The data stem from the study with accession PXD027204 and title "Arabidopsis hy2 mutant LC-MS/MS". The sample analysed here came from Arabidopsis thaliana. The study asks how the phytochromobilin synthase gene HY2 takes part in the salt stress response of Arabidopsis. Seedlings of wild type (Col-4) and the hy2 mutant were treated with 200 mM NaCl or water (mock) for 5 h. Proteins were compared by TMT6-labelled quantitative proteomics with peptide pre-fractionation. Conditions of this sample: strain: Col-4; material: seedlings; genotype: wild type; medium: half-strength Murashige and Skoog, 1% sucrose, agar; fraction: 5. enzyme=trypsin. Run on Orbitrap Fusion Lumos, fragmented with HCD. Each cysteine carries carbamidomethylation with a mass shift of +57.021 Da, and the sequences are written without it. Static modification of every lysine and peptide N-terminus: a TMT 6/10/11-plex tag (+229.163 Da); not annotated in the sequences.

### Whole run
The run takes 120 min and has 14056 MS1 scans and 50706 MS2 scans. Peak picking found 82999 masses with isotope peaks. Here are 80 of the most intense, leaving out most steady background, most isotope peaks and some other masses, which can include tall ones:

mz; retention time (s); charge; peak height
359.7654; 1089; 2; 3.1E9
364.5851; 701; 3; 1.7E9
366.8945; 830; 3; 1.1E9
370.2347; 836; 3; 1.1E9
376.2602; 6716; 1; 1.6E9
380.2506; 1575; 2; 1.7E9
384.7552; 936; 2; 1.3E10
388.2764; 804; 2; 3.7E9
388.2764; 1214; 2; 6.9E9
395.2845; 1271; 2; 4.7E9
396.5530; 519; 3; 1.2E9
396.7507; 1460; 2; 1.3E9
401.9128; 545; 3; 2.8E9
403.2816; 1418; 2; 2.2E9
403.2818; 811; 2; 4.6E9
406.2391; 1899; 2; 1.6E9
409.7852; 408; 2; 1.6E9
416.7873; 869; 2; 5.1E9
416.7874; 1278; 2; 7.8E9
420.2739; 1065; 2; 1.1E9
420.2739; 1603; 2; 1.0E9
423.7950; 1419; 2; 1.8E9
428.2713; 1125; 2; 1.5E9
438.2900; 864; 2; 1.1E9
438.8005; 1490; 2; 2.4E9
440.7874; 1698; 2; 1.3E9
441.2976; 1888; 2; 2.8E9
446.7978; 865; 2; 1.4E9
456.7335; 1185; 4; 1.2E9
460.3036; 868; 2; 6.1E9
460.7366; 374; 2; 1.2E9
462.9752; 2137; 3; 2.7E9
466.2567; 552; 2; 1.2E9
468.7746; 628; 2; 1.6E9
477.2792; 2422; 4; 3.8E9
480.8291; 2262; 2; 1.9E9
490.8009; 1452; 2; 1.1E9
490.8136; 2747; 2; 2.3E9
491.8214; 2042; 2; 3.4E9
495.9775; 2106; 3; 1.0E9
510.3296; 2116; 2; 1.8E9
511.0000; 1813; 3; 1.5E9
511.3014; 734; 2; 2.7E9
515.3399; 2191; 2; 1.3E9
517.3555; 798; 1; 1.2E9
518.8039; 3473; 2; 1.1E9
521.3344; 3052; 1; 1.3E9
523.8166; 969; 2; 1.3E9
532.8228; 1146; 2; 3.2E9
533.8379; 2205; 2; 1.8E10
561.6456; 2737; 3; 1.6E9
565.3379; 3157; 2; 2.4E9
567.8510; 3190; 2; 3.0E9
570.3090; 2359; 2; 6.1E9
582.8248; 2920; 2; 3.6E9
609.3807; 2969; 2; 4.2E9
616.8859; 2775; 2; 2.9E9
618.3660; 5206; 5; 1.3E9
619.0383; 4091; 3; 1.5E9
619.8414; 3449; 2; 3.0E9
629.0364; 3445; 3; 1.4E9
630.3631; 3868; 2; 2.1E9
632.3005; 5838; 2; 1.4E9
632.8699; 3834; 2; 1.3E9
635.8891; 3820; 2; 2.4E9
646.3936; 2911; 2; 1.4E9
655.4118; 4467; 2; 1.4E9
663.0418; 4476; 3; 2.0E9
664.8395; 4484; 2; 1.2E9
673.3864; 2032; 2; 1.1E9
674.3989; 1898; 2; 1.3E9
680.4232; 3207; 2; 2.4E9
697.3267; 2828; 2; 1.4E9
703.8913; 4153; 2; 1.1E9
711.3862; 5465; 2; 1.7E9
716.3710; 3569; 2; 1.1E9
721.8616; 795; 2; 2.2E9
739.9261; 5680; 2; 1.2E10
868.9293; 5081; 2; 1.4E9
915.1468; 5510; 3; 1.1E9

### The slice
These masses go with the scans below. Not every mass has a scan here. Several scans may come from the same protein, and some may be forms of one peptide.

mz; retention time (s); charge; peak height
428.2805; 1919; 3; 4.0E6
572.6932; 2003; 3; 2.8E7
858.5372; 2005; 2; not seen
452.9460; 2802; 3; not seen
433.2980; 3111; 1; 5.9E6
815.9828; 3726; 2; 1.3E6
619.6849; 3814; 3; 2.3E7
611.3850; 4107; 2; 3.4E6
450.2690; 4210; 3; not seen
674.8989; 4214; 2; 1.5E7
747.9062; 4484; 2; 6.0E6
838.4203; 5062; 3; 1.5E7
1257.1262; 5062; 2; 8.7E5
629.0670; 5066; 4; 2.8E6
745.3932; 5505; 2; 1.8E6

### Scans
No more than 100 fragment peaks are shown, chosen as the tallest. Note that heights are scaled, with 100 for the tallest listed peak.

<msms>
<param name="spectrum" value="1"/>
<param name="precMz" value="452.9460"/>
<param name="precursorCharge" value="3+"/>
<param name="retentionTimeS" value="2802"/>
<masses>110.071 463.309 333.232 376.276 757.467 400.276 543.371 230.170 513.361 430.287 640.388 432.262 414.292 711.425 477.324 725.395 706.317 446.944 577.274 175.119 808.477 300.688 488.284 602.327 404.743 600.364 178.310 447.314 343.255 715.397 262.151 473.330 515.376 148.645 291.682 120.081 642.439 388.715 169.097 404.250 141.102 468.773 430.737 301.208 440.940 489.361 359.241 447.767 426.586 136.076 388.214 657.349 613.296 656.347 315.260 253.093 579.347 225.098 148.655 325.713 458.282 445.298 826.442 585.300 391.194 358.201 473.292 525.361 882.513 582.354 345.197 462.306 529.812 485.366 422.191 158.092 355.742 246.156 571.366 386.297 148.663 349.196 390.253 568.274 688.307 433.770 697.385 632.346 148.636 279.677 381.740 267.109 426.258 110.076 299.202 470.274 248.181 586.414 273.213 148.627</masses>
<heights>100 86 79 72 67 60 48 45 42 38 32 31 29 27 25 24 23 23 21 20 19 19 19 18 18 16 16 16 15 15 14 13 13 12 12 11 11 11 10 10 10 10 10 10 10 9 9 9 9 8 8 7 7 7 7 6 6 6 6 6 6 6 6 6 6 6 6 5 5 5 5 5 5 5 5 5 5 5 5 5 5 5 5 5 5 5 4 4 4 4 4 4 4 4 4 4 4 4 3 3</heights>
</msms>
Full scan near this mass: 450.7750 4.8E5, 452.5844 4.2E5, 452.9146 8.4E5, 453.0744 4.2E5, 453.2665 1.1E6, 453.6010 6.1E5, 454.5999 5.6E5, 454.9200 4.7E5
Matched peaks: y1 376.276; y2 463.309; y3 600.364; y3++ 300.688; y4 715.397; y4++ 358.201; b1 343.255; b2 430.287; b3 543.371; b4 642.439; b5 757.467; b6++ 447.767; y2-H2O 445.298; y3-H2O 582.354; y3-H2O++ 291.682; y4-H2O 697.385; y4-H2O++ 349.196; b3-H2O 525.361; a1 315.260; a3 515.376; prec-H2O+++ 446.944; H immonium 110.071; cleaved tag 230.170
Call: LSLVDHSK - 0.99
Protein: DEAD-box ATP-dependent RNA helicase 42 (RH42, Q8H0U8) (or a close relative)

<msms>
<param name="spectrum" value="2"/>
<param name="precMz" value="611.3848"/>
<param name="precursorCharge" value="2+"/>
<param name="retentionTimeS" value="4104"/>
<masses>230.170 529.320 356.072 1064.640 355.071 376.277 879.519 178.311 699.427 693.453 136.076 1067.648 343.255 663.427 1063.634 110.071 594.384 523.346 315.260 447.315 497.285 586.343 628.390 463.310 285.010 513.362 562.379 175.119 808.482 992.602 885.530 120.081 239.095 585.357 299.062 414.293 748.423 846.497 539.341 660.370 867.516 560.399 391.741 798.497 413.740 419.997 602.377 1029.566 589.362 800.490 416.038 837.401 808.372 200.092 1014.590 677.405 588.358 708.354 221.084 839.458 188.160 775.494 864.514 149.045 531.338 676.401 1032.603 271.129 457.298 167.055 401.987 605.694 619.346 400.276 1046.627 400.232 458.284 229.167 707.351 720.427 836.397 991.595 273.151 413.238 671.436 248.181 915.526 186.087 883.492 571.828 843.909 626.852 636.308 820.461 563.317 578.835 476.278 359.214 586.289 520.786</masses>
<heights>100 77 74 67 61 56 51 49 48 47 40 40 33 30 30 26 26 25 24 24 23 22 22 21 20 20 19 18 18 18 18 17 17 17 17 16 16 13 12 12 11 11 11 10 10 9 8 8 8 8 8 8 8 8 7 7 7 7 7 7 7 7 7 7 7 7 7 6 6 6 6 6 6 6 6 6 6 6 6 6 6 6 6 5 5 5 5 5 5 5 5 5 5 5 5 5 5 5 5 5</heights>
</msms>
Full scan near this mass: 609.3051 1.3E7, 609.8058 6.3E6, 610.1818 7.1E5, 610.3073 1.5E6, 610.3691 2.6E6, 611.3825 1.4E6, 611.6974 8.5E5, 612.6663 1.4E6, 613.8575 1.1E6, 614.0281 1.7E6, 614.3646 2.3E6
Matched peaks: y1 376.277; y2 523.346; y3 594.384; y4 693.453; y5 808.482; y6 879.519; b1 343.255; b2 414.293; b3 529.320; b4 628.390; b5 699.427; b6 846.497; a1 315.260; a5 671.436; prec-H2O++ 602.377; F immonium 120.081; cleaved tag 230.170
Call: IADVAFK - 0.99
Protein: ATP synthase subunit d, mitochondrial (At3g52300, Q9FT52)

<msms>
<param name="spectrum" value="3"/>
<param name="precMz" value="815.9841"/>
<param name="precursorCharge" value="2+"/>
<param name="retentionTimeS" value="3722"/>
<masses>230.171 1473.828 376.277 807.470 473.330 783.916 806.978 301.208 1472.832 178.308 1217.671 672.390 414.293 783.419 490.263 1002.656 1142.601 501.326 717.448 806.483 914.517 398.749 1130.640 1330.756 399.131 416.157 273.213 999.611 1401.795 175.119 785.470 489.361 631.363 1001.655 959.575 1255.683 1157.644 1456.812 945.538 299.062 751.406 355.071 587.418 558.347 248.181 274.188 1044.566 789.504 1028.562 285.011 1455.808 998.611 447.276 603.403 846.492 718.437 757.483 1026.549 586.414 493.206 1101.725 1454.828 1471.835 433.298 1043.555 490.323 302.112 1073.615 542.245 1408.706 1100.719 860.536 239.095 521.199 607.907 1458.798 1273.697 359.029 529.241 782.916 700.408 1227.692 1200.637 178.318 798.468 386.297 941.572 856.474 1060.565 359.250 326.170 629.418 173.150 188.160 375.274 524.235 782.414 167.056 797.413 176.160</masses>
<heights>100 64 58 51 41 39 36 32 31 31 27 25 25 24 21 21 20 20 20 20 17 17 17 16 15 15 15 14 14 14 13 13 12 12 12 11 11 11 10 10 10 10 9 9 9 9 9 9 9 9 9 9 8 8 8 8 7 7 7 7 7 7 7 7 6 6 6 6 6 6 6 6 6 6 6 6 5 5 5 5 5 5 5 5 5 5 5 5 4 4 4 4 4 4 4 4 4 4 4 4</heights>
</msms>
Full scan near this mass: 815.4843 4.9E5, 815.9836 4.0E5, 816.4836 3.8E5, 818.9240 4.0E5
Matched peaks: y1 376.277; y2 489.361; y3 603.403; y4 717.448; y5 846.492; y6 959.575; y7 1073.615; y8 1130.640; y9 1217.671; y10 1330.756; b1 301.208; b2 414.293; b3 501.326; b4 558.347; b5 672.390; b6 785.470; b7 914.517; b8 1028.562; b9 1142.601; b10 1255.683; y1-NH3 359.250; y6-H2O 941.572; y9-NH3 1200.637; a1 273.213; a2 386.297; a3 473.330; a6 757.483; a10 1227.692; prec-H2O++ 806.978; prec-NH3++ 807.470; cleaved tag 230.171
Call: ALSGNLENNLK - 0.99
Protein: ABC transporter G family member 33 (ABCG33, Q9ZUT8) (or a close relative)

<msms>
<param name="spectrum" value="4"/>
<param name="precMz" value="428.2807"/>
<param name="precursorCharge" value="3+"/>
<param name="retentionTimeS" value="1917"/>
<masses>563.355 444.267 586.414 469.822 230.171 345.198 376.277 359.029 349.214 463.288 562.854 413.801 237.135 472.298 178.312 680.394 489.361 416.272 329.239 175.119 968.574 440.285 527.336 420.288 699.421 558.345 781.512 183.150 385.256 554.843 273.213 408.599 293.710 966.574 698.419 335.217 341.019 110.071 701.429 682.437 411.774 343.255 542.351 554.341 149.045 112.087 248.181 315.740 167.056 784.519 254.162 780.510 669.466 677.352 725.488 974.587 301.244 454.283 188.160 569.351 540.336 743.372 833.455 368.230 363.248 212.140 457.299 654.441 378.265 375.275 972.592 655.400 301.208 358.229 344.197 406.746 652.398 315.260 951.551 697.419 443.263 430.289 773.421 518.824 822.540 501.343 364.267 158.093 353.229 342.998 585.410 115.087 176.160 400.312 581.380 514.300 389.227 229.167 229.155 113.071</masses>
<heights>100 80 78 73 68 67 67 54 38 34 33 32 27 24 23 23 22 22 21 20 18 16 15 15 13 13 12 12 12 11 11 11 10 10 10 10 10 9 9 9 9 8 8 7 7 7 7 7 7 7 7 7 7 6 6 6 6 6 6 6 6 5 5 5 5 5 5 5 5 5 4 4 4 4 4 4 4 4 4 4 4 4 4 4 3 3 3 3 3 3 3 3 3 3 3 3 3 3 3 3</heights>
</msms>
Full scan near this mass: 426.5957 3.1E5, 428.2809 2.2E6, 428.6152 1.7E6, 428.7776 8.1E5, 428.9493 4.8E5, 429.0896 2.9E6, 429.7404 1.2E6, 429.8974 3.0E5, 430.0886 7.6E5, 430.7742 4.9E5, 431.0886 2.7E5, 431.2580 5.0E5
Matched peaks: y1 376.277; y2 489.361; y3 586.414; y3++ 293.710; y5++ 420.288; y6++ 469.822; b1 345.198; b2 444.267; b4 697.419; b4++ 349.214; b6++ 454.283; y4-NH3 725.488; y4-NH3++ 363.248; y5-NH3 822.540; y5-NH3++ 411.774; b4-NH3 680.394; b5-NH3++ 389.227; a2 416.272; internal-VPR 353.229; R-NH3 immonium 112.087; cleaved tag 230.171
Call: DVPRPIK - 0.98
Protein: DEAD-box ATP-dependent RNA helicase 42 (RH42, Q8H0U8)

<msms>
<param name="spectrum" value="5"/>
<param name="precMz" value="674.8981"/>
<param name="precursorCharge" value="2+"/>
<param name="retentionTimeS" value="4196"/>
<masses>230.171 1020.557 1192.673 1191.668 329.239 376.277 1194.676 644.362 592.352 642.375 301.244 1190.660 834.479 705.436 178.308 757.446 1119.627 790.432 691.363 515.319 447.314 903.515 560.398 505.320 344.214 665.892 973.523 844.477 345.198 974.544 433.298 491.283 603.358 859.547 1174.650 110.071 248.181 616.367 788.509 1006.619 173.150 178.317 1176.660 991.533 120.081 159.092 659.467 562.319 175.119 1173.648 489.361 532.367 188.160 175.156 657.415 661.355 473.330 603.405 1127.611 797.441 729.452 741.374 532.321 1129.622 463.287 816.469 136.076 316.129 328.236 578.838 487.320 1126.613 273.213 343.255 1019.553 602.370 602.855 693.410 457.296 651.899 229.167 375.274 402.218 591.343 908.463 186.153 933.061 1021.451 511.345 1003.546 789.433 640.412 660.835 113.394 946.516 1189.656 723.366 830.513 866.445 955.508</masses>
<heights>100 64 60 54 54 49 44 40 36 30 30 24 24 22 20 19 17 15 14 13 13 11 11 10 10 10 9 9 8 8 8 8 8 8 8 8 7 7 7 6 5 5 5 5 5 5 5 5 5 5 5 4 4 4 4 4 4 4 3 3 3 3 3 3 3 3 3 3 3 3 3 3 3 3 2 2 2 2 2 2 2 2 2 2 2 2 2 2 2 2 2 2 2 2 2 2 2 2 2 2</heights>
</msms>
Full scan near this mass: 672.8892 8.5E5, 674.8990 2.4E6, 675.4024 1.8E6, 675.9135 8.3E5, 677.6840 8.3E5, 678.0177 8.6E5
Matched peaks: y1 376.277; y2 505.320; y3 592.352; y4 705.436; y5 834.479; y6 1020.557; b1 329.239; b2 515.319; b3 644.362; b4 757.446; b5 844.477; b6 973.523; y4-H2O++ 344.214; y5-H2O 816.469; b6-H2O 955.508; a1 301.244; a2 487.320; a3 616.367; a4 729.452; prec-H2O++ 665.892; W immonium 159.092; cleaved tag 230.171
Call: VWEISEK - 0.99
Protein: Protochlorophyllide reductase B, chloroplastic (PORB, P21218)
Probable second peptide in the scan: NFAEVIAK, 2+, precursor 675.41. Ions: y2 447.314; b2 491.283; y3 560.398; b3 562.319; y4 659.467; b4 691.363; y5 788.509; b5 790.432; y6 859.547; b6 903.515; y7 1006.619

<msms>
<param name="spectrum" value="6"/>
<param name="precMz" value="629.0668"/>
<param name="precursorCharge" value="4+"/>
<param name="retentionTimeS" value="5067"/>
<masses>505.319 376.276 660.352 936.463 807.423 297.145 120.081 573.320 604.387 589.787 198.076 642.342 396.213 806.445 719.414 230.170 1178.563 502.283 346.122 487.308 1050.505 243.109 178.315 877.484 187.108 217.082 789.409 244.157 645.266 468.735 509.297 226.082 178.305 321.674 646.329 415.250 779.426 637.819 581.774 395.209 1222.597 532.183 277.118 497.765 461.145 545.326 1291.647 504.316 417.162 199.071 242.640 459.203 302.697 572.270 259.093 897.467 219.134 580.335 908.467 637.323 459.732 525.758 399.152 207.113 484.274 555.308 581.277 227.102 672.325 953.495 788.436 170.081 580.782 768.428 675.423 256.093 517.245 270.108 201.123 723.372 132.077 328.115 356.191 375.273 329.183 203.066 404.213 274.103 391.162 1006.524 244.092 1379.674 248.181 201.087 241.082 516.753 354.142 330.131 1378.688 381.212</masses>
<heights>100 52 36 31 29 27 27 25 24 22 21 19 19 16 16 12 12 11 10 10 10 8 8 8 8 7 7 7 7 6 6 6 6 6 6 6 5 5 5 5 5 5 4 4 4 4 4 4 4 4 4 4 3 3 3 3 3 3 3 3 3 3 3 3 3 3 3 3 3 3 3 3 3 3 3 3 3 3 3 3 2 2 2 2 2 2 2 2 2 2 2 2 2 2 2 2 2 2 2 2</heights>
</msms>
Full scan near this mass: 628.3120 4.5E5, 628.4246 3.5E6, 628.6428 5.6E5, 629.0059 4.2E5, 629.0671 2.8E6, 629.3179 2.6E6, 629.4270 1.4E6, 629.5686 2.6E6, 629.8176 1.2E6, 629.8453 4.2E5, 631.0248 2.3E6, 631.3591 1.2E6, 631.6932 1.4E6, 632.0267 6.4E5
Matched peaks: y1 376.276; y2 505.319; y3 604.387; y3++ 302.697; y4 719.414; y5 806.445; y6 877.484; y7 1006.524; y9 1222.597; b2 415.250; b3 502.283; b4 573.320; b5 660.352; b6 807.423; b7 936.463; b8 1050.505; b9 1178.563; b10 1291.647; b11 1378.688; y2-H2O 487.308; y2-H2O++ 244.157; y5-H2O 788.436; y5-NH3++ 395.209; y11-H2O++ 723.372; b3-H2O 484.274; b4-H2O 555.308; b5-H2O 642.342; a4 545.326; a6 779.426; a7 908.467; internal-SE-H2O 199.071; internal-EA 201.087; internal-LS 201.123; internal-SD 203.066; internal-SE 217.082; internal-EN-H2O 226.082; internal-EE-H2O 241.082; internal-NQ 243.109; internal-EN 244.092; internal-ASD-H2O 256.093; internal-EE 259.093; internal-ASD 274.103; internal-FE 277.118; internal-SEE-H2O 328.115; internal-QLS 329.183; internal-EEA 330.131; internal-SEE 346.122; internal-NQL 356.191; internal-FEN 391.162; internal-SEEA 417.162; F immonium 120.081; cleaved tag 230.170
Call: NASASFENQLSEEASDVEK - 0.99
Protein: Protochlorophyllide reductase B, chloroplastic (PORB, P21218)

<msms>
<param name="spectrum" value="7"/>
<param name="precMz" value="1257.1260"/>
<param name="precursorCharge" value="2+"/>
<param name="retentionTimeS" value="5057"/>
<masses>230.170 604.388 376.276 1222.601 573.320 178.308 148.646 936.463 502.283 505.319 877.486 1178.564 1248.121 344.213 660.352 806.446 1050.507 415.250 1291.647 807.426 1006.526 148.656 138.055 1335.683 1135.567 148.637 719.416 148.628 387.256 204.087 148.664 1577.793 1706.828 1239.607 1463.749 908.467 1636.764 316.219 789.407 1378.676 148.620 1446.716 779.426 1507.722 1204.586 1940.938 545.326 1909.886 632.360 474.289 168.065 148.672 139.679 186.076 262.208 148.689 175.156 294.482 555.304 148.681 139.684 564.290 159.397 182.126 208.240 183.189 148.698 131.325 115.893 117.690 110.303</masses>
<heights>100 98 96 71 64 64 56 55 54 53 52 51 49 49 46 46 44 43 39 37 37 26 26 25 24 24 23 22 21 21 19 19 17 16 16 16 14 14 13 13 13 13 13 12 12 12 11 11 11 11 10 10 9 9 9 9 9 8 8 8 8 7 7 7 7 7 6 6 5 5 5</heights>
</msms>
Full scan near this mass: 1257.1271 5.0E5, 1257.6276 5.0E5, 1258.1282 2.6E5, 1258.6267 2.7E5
Same neutral mass as scan 6, at another charge and at about the same time. Recurring here: that scan's y1, y2, y3, y4, y5, y6, y7 and y9.
Matched peaks: y1 376.276; y2 505.319; y3 604.388; y4 719.416; y5 806.446; y6 877.486; y7 1006.526; y8 1135.567; y9 1222.601; y10 1335.683; y11 1463.749; y12 1577.793; y13 1706.828; y15 1940.938; b1 344.213; b2 415.250; b3 502.283; b4 573.320; b5 660.352; b6 807.426; b7 936.463; b8 1050.507; b9 1178.564; b10 1291.647; b11 1378.676; b12 1507.722; b13 1636.764; y9-H2O 1204.586; y11-NH3 1446.716; b4-H2O 555.304; a1 316.219; a2 387.256; a3 474.289; a4 545.326; a5 632.360; a6 779.426; a7 908.467; prec-H2O++ 1248.121; cleaved tag 230.170
Call: NASASFENQLSEEASDVEK - 0.99
Protein: Protochlorophyllide reductase B, chloroplastic (PORB, P21218)

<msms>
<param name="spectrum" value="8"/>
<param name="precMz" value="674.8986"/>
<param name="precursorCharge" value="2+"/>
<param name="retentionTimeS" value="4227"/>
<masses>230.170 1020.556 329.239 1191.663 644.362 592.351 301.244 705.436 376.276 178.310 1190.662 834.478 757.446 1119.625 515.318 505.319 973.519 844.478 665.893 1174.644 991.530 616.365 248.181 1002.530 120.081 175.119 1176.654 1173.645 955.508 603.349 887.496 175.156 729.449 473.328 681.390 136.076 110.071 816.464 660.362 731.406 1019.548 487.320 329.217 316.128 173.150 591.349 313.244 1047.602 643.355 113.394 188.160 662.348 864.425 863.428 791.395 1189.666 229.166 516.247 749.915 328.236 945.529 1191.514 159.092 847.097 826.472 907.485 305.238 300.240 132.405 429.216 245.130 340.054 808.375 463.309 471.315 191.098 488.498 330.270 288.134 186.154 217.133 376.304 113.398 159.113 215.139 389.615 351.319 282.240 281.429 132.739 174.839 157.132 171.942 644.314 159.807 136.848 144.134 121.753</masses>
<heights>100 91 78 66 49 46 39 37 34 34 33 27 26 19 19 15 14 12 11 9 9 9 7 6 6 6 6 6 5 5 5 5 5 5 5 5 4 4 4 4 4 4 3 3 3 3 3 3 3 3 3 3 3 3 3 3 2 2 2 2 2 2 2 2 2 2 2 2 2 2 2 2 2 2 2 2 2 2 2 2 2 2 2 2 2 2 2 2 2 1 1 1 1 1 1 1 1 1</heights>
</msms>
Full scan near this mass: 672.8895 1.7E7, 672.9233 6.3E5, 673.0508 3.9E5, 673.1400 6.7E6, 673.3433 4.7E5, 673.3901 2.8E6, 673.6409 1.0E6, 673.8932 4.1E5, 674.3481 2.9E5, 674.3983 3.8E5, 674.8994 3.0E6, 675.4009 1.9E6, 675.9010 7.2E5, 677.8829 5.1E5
Same precursor as scan 5. Recurring here: that scan's b5, b6, y1, y2, y3, y4, y5 and y6.
Matched peaks: y1 376.276; y2 505.319; y3 592.351; y4 705.436; y5 834.478; y6 1020.556; b1 329.239; b2 515.318; b3 644.362; b4 757.446; b5 844.478; b6 973.519; y5-H2O 816.464; b5-H2O 826.472; b6-H2O 955.508; a1 301.244; a2 487.320; a3 616.365; a4 729.449; a6 945.529; prec-H2O++ 665.893; internal-WE-CO 288.134; internal-WE 316.128; internal-WEI 429.216; internal-WEIS 516.247; W immonium 159.092; cleaved tag 230.170
Call: VWEISEK - 0.99
Protein: Protochlorophyllide reductase B, chloroplastic (PORB, P21218)

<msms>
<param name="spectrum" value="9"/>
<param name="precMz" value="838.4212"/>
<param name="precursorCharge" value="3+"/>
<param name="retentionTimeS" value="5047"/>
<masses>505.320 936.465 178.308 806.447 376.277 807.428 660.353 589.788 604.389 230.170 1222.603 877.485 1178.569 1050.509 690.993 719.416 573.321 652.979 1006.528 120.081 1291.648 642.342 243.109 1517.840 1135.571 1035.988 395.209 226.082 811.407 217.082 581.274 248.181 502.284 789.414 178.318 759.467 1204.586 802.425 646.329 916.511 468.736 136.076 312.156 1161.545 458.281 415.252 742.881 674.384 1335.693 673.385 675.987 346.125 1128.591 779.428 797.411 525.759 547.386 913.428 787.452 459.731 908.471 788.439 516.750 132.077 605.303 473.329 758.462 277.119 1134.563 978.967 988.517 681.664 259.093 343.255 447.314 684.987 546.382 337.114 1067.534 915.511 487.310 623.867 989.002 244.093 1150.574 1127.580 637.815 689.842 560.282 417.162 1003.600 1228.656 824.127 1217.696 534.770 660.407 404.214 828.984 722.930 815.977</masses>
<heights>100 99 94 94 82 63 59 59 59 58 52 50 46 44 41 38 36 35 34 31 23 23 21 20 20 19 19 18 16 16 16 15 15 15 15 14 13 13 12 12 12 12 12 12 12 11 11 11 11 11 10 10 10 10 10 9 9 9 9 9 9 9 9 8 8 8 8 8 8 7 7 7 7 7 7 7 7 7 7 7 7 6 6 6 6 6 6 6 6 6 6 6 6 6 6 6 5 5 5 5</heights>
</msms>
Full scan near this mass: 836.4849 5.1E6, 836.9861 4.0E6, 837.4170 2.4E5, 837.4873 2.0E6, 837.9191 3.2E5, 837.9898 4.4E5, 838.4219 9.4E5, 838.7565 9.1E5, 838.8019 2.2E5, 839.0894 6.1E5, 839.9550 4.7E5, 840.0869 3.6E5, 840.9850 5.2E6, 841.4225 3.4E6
The same neutral mass as scan 6, in a different charge state and at about the same time. Recurring here: that scan's y1, y2, y3, y4, y5, y6, y7 and y9.
Matched peaks: y1 376.277; y2 505.320; y3 604.389; y4 719.416; y5 806.447; y6 877.485; y7 1006.528; y8 1135.571; y9 1222.603; y10 1335.693; b2 415.252; b3 502.284; b4 573.321; b5 660.353; b6 807.428; b7 936.465; b8 1050.509; b9 1178.569; b10 1291.648; y2-H2O 487.310; y5-H2O 788.439; y7-H2O 988.517; y9-H2O 1204.586; b5-H2O 642.342; b6-H2O 789.414; b9-NH3 1161.545; a6 779.428; a7 908.471; a9 1150.574; internal-SE 217.082; internal-EN-H2O 226.082; internal-NQ 243.109; internal-EN 244.093; internal-EE 259.093; internal-FE 277.119; internal-SEE 346.125; internal-SEEA 417.162; F immonium 120.081; cleaved tag 230.170
Call: NASASFENQLSEEASDVEK - 0.99
Protein: Protochlorophyllide reductase B, chloroplastic (PORB, P21218)

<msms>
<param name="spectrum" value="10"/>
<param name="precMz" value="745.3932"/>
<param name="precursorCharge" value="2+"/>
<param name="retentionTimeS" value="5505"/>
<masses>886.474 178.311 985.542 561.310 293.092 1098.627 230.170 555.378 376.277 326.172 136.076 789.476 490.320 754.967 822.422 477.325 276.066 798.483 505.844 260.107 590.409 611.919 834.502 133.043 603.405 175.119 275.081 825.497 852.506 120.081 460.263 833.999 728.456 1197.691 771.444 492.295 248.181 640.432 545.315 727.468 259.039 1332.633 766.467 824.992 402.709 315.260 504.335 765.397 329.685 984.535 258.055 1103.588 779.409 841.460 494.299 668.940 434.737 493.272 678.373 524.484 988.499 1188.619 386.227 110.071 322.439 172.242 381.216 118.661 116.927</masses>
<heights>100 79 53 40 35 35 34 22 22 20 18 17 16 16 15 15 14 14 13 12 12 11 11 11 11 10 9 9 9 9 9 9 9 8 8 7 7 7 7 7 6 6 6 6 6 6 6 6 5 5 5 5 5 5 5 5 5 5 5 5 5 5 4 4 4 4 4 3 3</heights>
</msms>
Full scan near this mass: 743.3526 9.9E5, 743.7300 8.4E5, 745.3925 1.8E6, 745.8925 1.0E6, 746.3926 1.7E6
Matched peaks: y2 293.092; b2 460.263; b3 561.310; b5 771.444; b6 886.474; b7 985.542; b8 1098.627; b9 1197.691; y2-H2O 275.081; y2-NH3 276.066; internal-PLD 326.172; C(cam) immonium 133.043; cleaved tag 230.170
Call: TETPLDVLVCN - 0.99
Protein: Protochlorophyllide reductase B, chloroplastic (PORB, P21218)

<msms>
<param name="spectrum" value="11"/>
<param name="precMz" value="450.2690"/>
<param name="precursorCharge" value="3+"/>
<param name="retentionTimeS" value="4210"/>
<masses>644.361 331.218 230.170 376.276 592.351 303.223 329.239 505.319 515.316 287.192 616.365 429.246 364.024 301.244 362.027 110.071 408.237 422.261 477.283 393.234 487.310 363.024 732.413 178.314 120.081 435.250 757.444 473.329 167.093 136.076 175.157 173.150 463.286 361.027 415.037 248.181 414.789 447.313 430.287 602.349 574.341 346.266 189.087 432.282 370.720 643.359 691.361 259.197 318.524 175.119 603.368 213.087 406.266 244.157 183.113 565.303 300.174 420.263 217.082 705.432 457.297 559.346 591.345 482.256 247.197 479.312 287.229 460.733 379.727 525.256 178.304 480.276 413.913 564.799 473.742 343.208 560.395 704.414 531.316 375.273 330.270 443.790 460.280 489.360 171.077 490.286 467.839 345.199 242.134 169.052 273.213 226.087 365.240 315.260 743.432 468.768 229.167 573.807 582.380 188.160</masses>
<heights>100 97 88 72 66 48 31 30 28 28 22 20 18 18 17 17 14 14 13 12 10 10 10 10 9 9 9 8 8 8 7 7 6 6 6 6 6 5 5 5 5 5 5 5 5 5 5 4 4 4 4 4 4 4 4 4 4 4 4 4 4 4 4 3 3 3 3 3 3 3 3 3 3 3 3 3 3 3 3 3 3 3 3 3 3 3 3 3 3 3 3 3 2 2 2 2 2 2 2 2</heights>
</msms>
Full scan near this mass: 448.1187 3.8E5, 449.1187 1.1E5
The same neutral mass as scan 8, in a different charge state and at about the same time. The peaks in common include that scan's b1, b2, b3, b4, y1, y2, y3 and y4.
Matched peaks: y1 376.276; y2 505.319; y3 592.351; y4 705.432; b1 329.239; b2 515.316; b3 644.361; b4 757.444; y2-H2O 487.310; y2-H2O++ 244.157; y3-H2O 574.341; a1 301.244; a3 616.365; cleaved tag 230.170
Call: VWEISEK - 0.99
Protein: Protochlorophyllide reductase B, chloroplastic (PORB, P21218)

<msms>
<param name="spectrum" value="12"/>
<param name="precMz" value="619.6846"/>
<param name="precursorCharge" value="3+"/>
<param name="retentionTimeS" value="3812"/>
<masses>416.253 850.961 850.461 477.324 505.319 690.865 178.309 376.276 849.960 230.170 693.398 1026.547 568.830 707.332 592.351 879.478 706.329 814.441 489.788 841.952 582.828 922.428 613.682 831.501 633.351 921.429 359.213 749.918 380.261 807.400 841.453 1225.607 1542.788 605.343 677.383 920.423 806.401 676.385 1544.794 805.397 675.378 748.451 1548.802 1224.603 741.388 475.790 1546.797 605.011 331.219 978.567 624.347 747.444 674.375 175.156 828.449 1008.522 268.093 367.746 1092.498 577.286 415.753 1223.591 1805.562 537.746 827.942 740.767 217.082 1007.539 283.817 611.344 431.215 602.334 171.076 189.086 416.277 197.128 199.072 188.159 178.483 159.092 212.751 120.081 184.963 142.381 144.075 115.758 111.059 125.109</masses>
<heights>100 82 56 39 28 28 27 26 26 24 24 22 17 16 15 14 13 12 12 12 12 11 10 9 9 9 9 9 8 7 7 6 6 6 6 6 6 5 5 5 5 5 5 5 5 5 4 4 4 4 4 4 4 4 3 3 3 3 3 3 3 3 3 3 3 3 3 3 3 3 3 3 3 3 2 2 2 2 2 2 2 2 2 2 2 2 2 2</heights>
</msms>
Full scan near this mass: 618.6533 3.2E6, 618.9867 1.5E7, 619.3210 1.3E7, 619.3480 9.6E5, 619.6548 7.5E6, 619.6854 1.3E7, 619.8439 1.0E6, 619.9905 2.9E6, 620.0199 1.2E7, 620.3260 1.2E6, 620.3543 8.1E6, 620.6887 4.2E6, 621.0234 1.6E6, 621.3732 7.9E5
Matched peaks: y1 376.276; y2 477.324; y3 592.351; y4 693.398; y5 879.478; y6 1026.547; y8++ 749.918; b1 359.213; b3 831.501; b3++ 416.253; b4 978.567; b4++ 489.788; b5++ 582.828; b6++ 633.351; b7++ 690.865; b8++ 741.388; b6-H2O++ 624.347; a1 331.219; prec-H2O+++ 613.682; internal-TD-CO 189.086; internal-TD-H2O 199.072; internal-TD 217.082; F immonium 120.081; W immonium 159.092; cleaved tag 230.170
Call: EKDFWTDTK - 0.99
Protein: Probable protein phosphatase 2C 20 (PPC3-1.2, Q9SIU8)
Probable second peptide in the scan: ESMEVDTSELEK, 3+, precursor 618.99. Ions: y2 505.319; b3 577.286; b4 706.329; y4 747.444; b5 805.397; b6 920.423

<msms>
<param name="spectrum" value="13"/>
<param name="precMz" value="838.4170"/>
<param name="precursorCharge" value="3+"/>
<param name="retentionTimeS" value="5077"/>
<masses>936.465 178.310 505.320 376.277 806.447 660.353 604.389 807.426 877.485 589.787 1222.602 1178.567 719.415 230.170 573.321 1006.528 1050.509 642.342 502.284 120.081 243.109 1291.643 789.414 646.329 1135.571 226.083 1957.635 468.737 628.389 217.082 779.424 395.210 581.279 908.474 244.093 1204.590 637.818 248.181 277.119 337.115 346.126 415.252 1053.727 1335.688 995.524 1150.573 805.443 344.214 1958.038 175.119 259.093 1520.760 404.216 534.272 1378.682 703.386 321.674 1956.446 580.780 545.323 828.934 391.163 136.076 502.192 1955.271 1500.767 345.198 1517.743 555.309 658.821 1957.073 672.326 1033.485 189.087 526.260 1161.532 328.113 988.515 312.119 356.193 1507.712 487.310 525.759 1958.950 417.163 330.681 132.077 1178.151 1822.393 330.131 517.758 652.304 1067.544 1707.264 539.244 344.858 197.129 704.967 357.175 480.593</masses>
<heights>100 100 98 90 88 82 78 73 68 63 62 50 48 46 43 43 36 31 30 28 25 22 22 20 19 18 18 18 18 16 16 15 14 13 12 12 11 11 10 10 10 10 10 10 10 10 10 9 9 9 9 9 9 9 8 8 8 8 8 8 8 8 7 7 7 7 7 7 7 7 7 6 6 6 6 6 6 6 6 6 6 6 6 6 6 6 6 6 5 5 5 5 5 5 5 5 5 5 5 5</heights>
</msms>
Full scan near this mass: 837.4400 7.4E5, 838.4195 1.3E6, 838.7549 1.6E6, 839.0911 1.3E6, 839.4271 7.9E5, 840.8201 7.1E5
Same neutral mass as scan 7, in a different charge state and at about the same time. Recurring here: that scan's y3, y4, y5, y6, y7, y8, y9 and y10.
Matched peaks: y1 376.277; y2 505.320; y3 604.389; y4 719.415; y5 806.447; y6 877.485; y7 1006.528; y8 1135.571; y9 1222.602; y10 1335.688; b1 344.214; b2 415.252; b3 502.284; b4 573.321; b5 660.353; b6 807.426; b7 936.465; b8 1050.509; b9 1178.567; b10 1291.643; b11 1378.682; y2-H2O 487.310; y5-NH3++ 395.210; y7-H2O 988.515; y9-H2O 1204.590; b4-H2O 555.309; b5-H2O 642.342; b6-H2O 789.414; b8-NH3 1033.485; b9-NH3 1161.532; a4 545.323; a6 779.424; a7 908.474; a9 1150.573; internal-SE-CO 189.087; internal-SE 217.082; internal-EN-H2O 226.083; internal-NQ 243.109; internal-EN 244.093; internal-EE 259.093; internal-FE 277.119; internal-EEA-H2O 312.119; internal-SEE-H2O 328.113; internal-EEA 330.131; internal-SEE 346.126; internal-NQL 356.193; internal-FEN 391.163; internal-SEEA 417.163; F immonium 120.081; cleaved tag 230.170
Call: NASASFENQLSEEASDVEK - 0.99
Protein: Protochlorophyllide reductase B, chloroplastic (PORB, P21218)

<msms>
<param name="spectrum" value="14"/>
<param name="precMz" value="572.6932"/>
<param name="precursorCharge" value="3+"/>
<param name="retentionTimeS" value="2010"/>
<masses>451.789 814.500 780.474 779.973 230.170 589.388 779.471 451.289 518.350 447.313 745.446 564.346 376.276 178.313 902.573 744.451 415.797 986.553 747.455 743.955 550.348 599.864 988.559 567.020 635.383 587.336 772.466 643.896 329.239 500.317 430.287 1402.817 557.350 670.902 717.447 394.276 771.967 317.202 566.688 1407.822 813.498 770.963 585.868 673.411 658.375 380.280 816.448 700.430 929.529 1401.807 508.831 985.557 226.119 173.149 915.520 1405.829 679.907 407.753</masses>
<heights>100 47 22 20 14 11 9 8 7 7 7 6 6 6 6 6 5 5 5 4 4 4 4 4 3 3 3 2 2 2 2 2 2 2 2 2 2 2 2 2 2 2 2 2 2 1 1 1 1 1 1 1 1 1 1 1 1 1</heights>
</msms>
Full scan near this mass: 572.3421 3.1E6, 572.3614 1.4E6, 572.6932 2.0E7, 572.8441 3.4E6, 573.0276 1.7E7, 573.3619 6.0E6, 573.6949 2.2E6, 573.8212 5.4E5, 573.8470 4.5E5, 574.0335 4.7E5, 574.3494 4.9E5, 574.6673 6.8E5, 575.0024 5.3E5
Matched peaks: y1 376.276; y2 447.313; y3 518.350; y4 589.388; y5 717.447; y6 814.500; y6++ 407.753; y7 929.529; y8++ 643.896; b1 317.202; b2 430.287; b3++ 394.276; b4 902.573; b4++ 451.789; b5++ 500.317; b6++ 564.346; b7++ 599.864; b8++ 635.383; b9++ 670.902; prec-H2O+++ 566.688; prec-NH3+++ 567.020; internal-PQ 226.119; cleaved tag 230.170
Call: SIKDPQAAAK - 0.99
Protein: Probable protein phosphatase 2C 20 (PPC3-1.2, Q9SIU8)

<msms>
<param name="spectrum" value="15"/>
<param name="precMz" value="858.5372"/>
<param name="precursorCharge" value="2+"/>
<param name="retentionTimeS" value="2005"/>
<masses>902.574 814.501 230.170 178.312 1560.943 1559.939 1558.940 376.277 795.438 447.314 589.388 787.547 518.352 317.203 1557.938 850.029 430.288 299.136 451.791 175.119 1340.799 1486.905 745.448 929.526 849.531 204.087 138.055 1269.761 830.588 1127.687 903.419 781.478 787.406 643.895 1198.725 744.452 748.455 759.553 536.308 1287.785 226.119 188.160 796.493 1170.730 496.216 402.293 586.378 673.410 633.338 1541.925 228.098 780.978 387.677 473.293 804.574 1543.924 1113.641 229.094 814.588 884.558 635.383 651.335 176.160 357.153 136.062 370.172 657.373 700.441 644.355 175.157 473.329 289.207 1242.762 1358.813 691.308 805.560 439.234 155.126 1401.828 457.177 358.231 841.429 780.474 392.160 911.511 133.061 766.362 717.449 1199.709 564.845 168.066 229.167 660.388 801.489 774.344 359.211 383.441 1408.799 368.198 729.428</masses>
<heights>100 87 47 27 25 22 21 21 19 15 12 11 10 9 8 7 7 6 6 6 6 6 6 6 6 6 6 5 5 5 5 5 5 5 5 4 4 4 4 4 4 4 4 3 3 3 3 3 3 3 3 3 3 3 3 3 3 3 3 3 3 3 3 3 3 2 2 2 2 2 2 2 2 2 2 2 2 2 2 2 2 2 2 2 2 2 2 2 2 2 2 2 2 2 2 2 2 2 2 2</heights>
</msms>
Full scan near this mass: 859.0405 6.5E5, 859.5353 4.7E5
The same neutral mass as scan 14, at another charge and at about the same time. The peaks in common include scan 14's y1, y2, y3, y4, y5, y6, y7 and y8++.
Matched peaks: y1 376.277; y2 447.314; y3 518.352; y4 589.388; y5 717.449; y6 814.501; y7 929.526; y8++ 643.895; y9++ 700.441; b1 317.203; b2 430.288; b3 787.547; b4 902.574; b6 1127.687; b7 1198.725; b8 1269.761; b8++ 635.383; b9 1340.799; y7-H2O 911.511; b4-H2O 884.558; a1 289.207; a2 402.293; a3 759.553; a7 1170.730; prec-H2O++ 849.531; prec-NH3++ 850.029; internal-PQ 226.119; internal-PQAAA 439.234; internal-KD 473.293; internal-IKD 586.378; cleaved tag 230.170
Call: SIKDPQAAAK - 0.99
Protein: Probable protein phosphatase 2C 20 (PPC3-1.2, Q9SIU8)

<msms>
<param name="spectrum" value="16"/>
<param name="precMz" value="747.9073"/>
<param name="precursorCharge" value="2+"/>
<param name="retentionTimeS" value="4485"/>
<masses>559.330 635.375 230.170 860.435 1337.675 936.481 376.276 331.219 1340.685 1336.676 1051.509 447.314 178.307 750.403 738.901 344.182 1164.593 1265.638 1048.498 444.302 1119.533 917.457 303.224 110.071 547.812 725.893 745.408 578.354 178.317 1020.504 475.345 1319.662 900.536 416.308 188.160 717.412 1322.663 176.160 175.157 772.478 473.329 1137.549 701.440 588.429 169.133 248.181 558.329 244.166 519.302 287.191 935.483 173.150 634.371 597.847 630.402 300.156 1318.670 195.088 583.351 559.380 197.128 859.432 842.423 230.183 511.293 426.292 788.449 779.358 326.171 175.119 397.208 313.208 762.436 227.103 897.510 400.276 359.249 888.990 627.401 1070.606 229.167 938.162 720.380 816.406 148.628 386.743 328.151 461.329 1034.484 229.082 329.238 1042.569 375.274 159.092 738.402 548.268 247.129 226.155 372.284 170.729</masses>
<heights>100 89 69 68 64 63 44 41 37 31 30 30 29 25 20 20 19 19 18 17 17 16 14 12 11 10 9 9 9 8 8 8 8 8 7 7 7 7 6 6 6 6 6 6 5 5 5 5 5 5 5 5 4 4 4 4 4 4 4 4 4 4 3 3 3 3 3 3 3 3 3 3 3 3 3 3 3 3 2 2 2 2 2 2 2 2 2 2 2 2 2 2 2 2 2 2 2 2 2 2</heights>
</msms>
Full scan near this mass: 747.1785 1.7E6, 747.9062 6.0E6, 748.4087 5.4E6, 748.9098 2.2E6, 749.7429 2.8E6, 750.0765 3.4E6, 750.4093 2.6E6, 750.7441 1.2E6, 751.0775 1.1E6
Matched peaks: y1 376.276; y2 447.314; y3 578.354; y4 635.375; y5 750.403; y6 936.481; y7 1051.509; y8 1164.593; b1 331.219; b2 444.302; b3 559.330; b4 745.408; b5 860.435; b6 917.457; b7 1048.498; b8 1119.533; y1-NH3 359.249; y7-NH3 1034.484; b2-H2O 426.292; b5-H2O 842.423; a1 303.224; a2 416.308; a4 717.412; a7 1020.504; prec-H2O++ 738.901; W immonium 159.092; cleaved tag 230.170
Call: TIDWDGMAK - 0.99
Protein: ATP synthase subunit d, mitochondrial (At3g52300, Q9FT52)

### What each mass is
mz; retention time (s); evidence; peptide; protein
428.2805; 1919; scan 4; DVPRPIK; RH42
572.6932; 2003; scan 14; SIKDPQAAAK; PPC3-1.2
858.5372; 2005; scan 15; SIKDPQAAAK; PPC3-1.2
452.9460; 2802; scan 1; LSLVDHSK; RH42 (or a close relative)
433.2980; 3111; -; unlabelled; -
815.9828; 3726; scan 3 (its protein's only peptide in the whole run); ALSGNLENNLK; ABCG33 (or a close relative) (rests on one peptide)
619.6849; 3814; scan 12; EKDFWTDTK; PPC3-1.2
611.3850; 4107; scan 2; IADVAFK; At3g52300
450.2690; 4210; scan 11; VWEISEK; PORB
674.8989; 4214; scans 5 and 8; VWEISEK; PORB
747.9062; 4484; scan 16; TIDWDGMAK; At3g52300
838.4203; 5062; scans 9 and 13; NASASFENQLSEEASDVEK; PORB
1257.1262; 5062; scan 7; NASASFENQLSEEASDVEK; PORB
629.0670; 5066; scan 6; NASASFENQLSEEASDVEK; PORB
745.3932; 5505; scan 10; TETPLDVLVCN; PORB

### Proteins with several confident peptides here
- Scans 1 and 4: 2 peptides of DEAD-box ATP-dependent RNA helicase 42 (RH42, Q8H0U8). These scans cover residues 476-483 and 523-529 of its 1166 residues. 1 of the peptides could also come from a close relative.
- Scans 2 and 16: 2 peptides of ATP synthase subunit d, mitochondrial (At3g52300, Q9FT52). These scans cover residues 8-14 and 18-26 of its 168 residues.
- Scans 5, 6, 7, 8, 9, 10, 11 and 13: 3 peptides of Protochlorophyllide reductase B, chloroplastic (PORB, P21218). These scans cover residues 163-173, 368-386 and 390-396 of its 401 residues.
- Scans 12, 14 and 15: 2 peptides of Probable protein phosphatase 2C 20 (PPC3-1.2, Q9SIU8). These scans cover residues 90-98 and 247-256 of its 290 residues.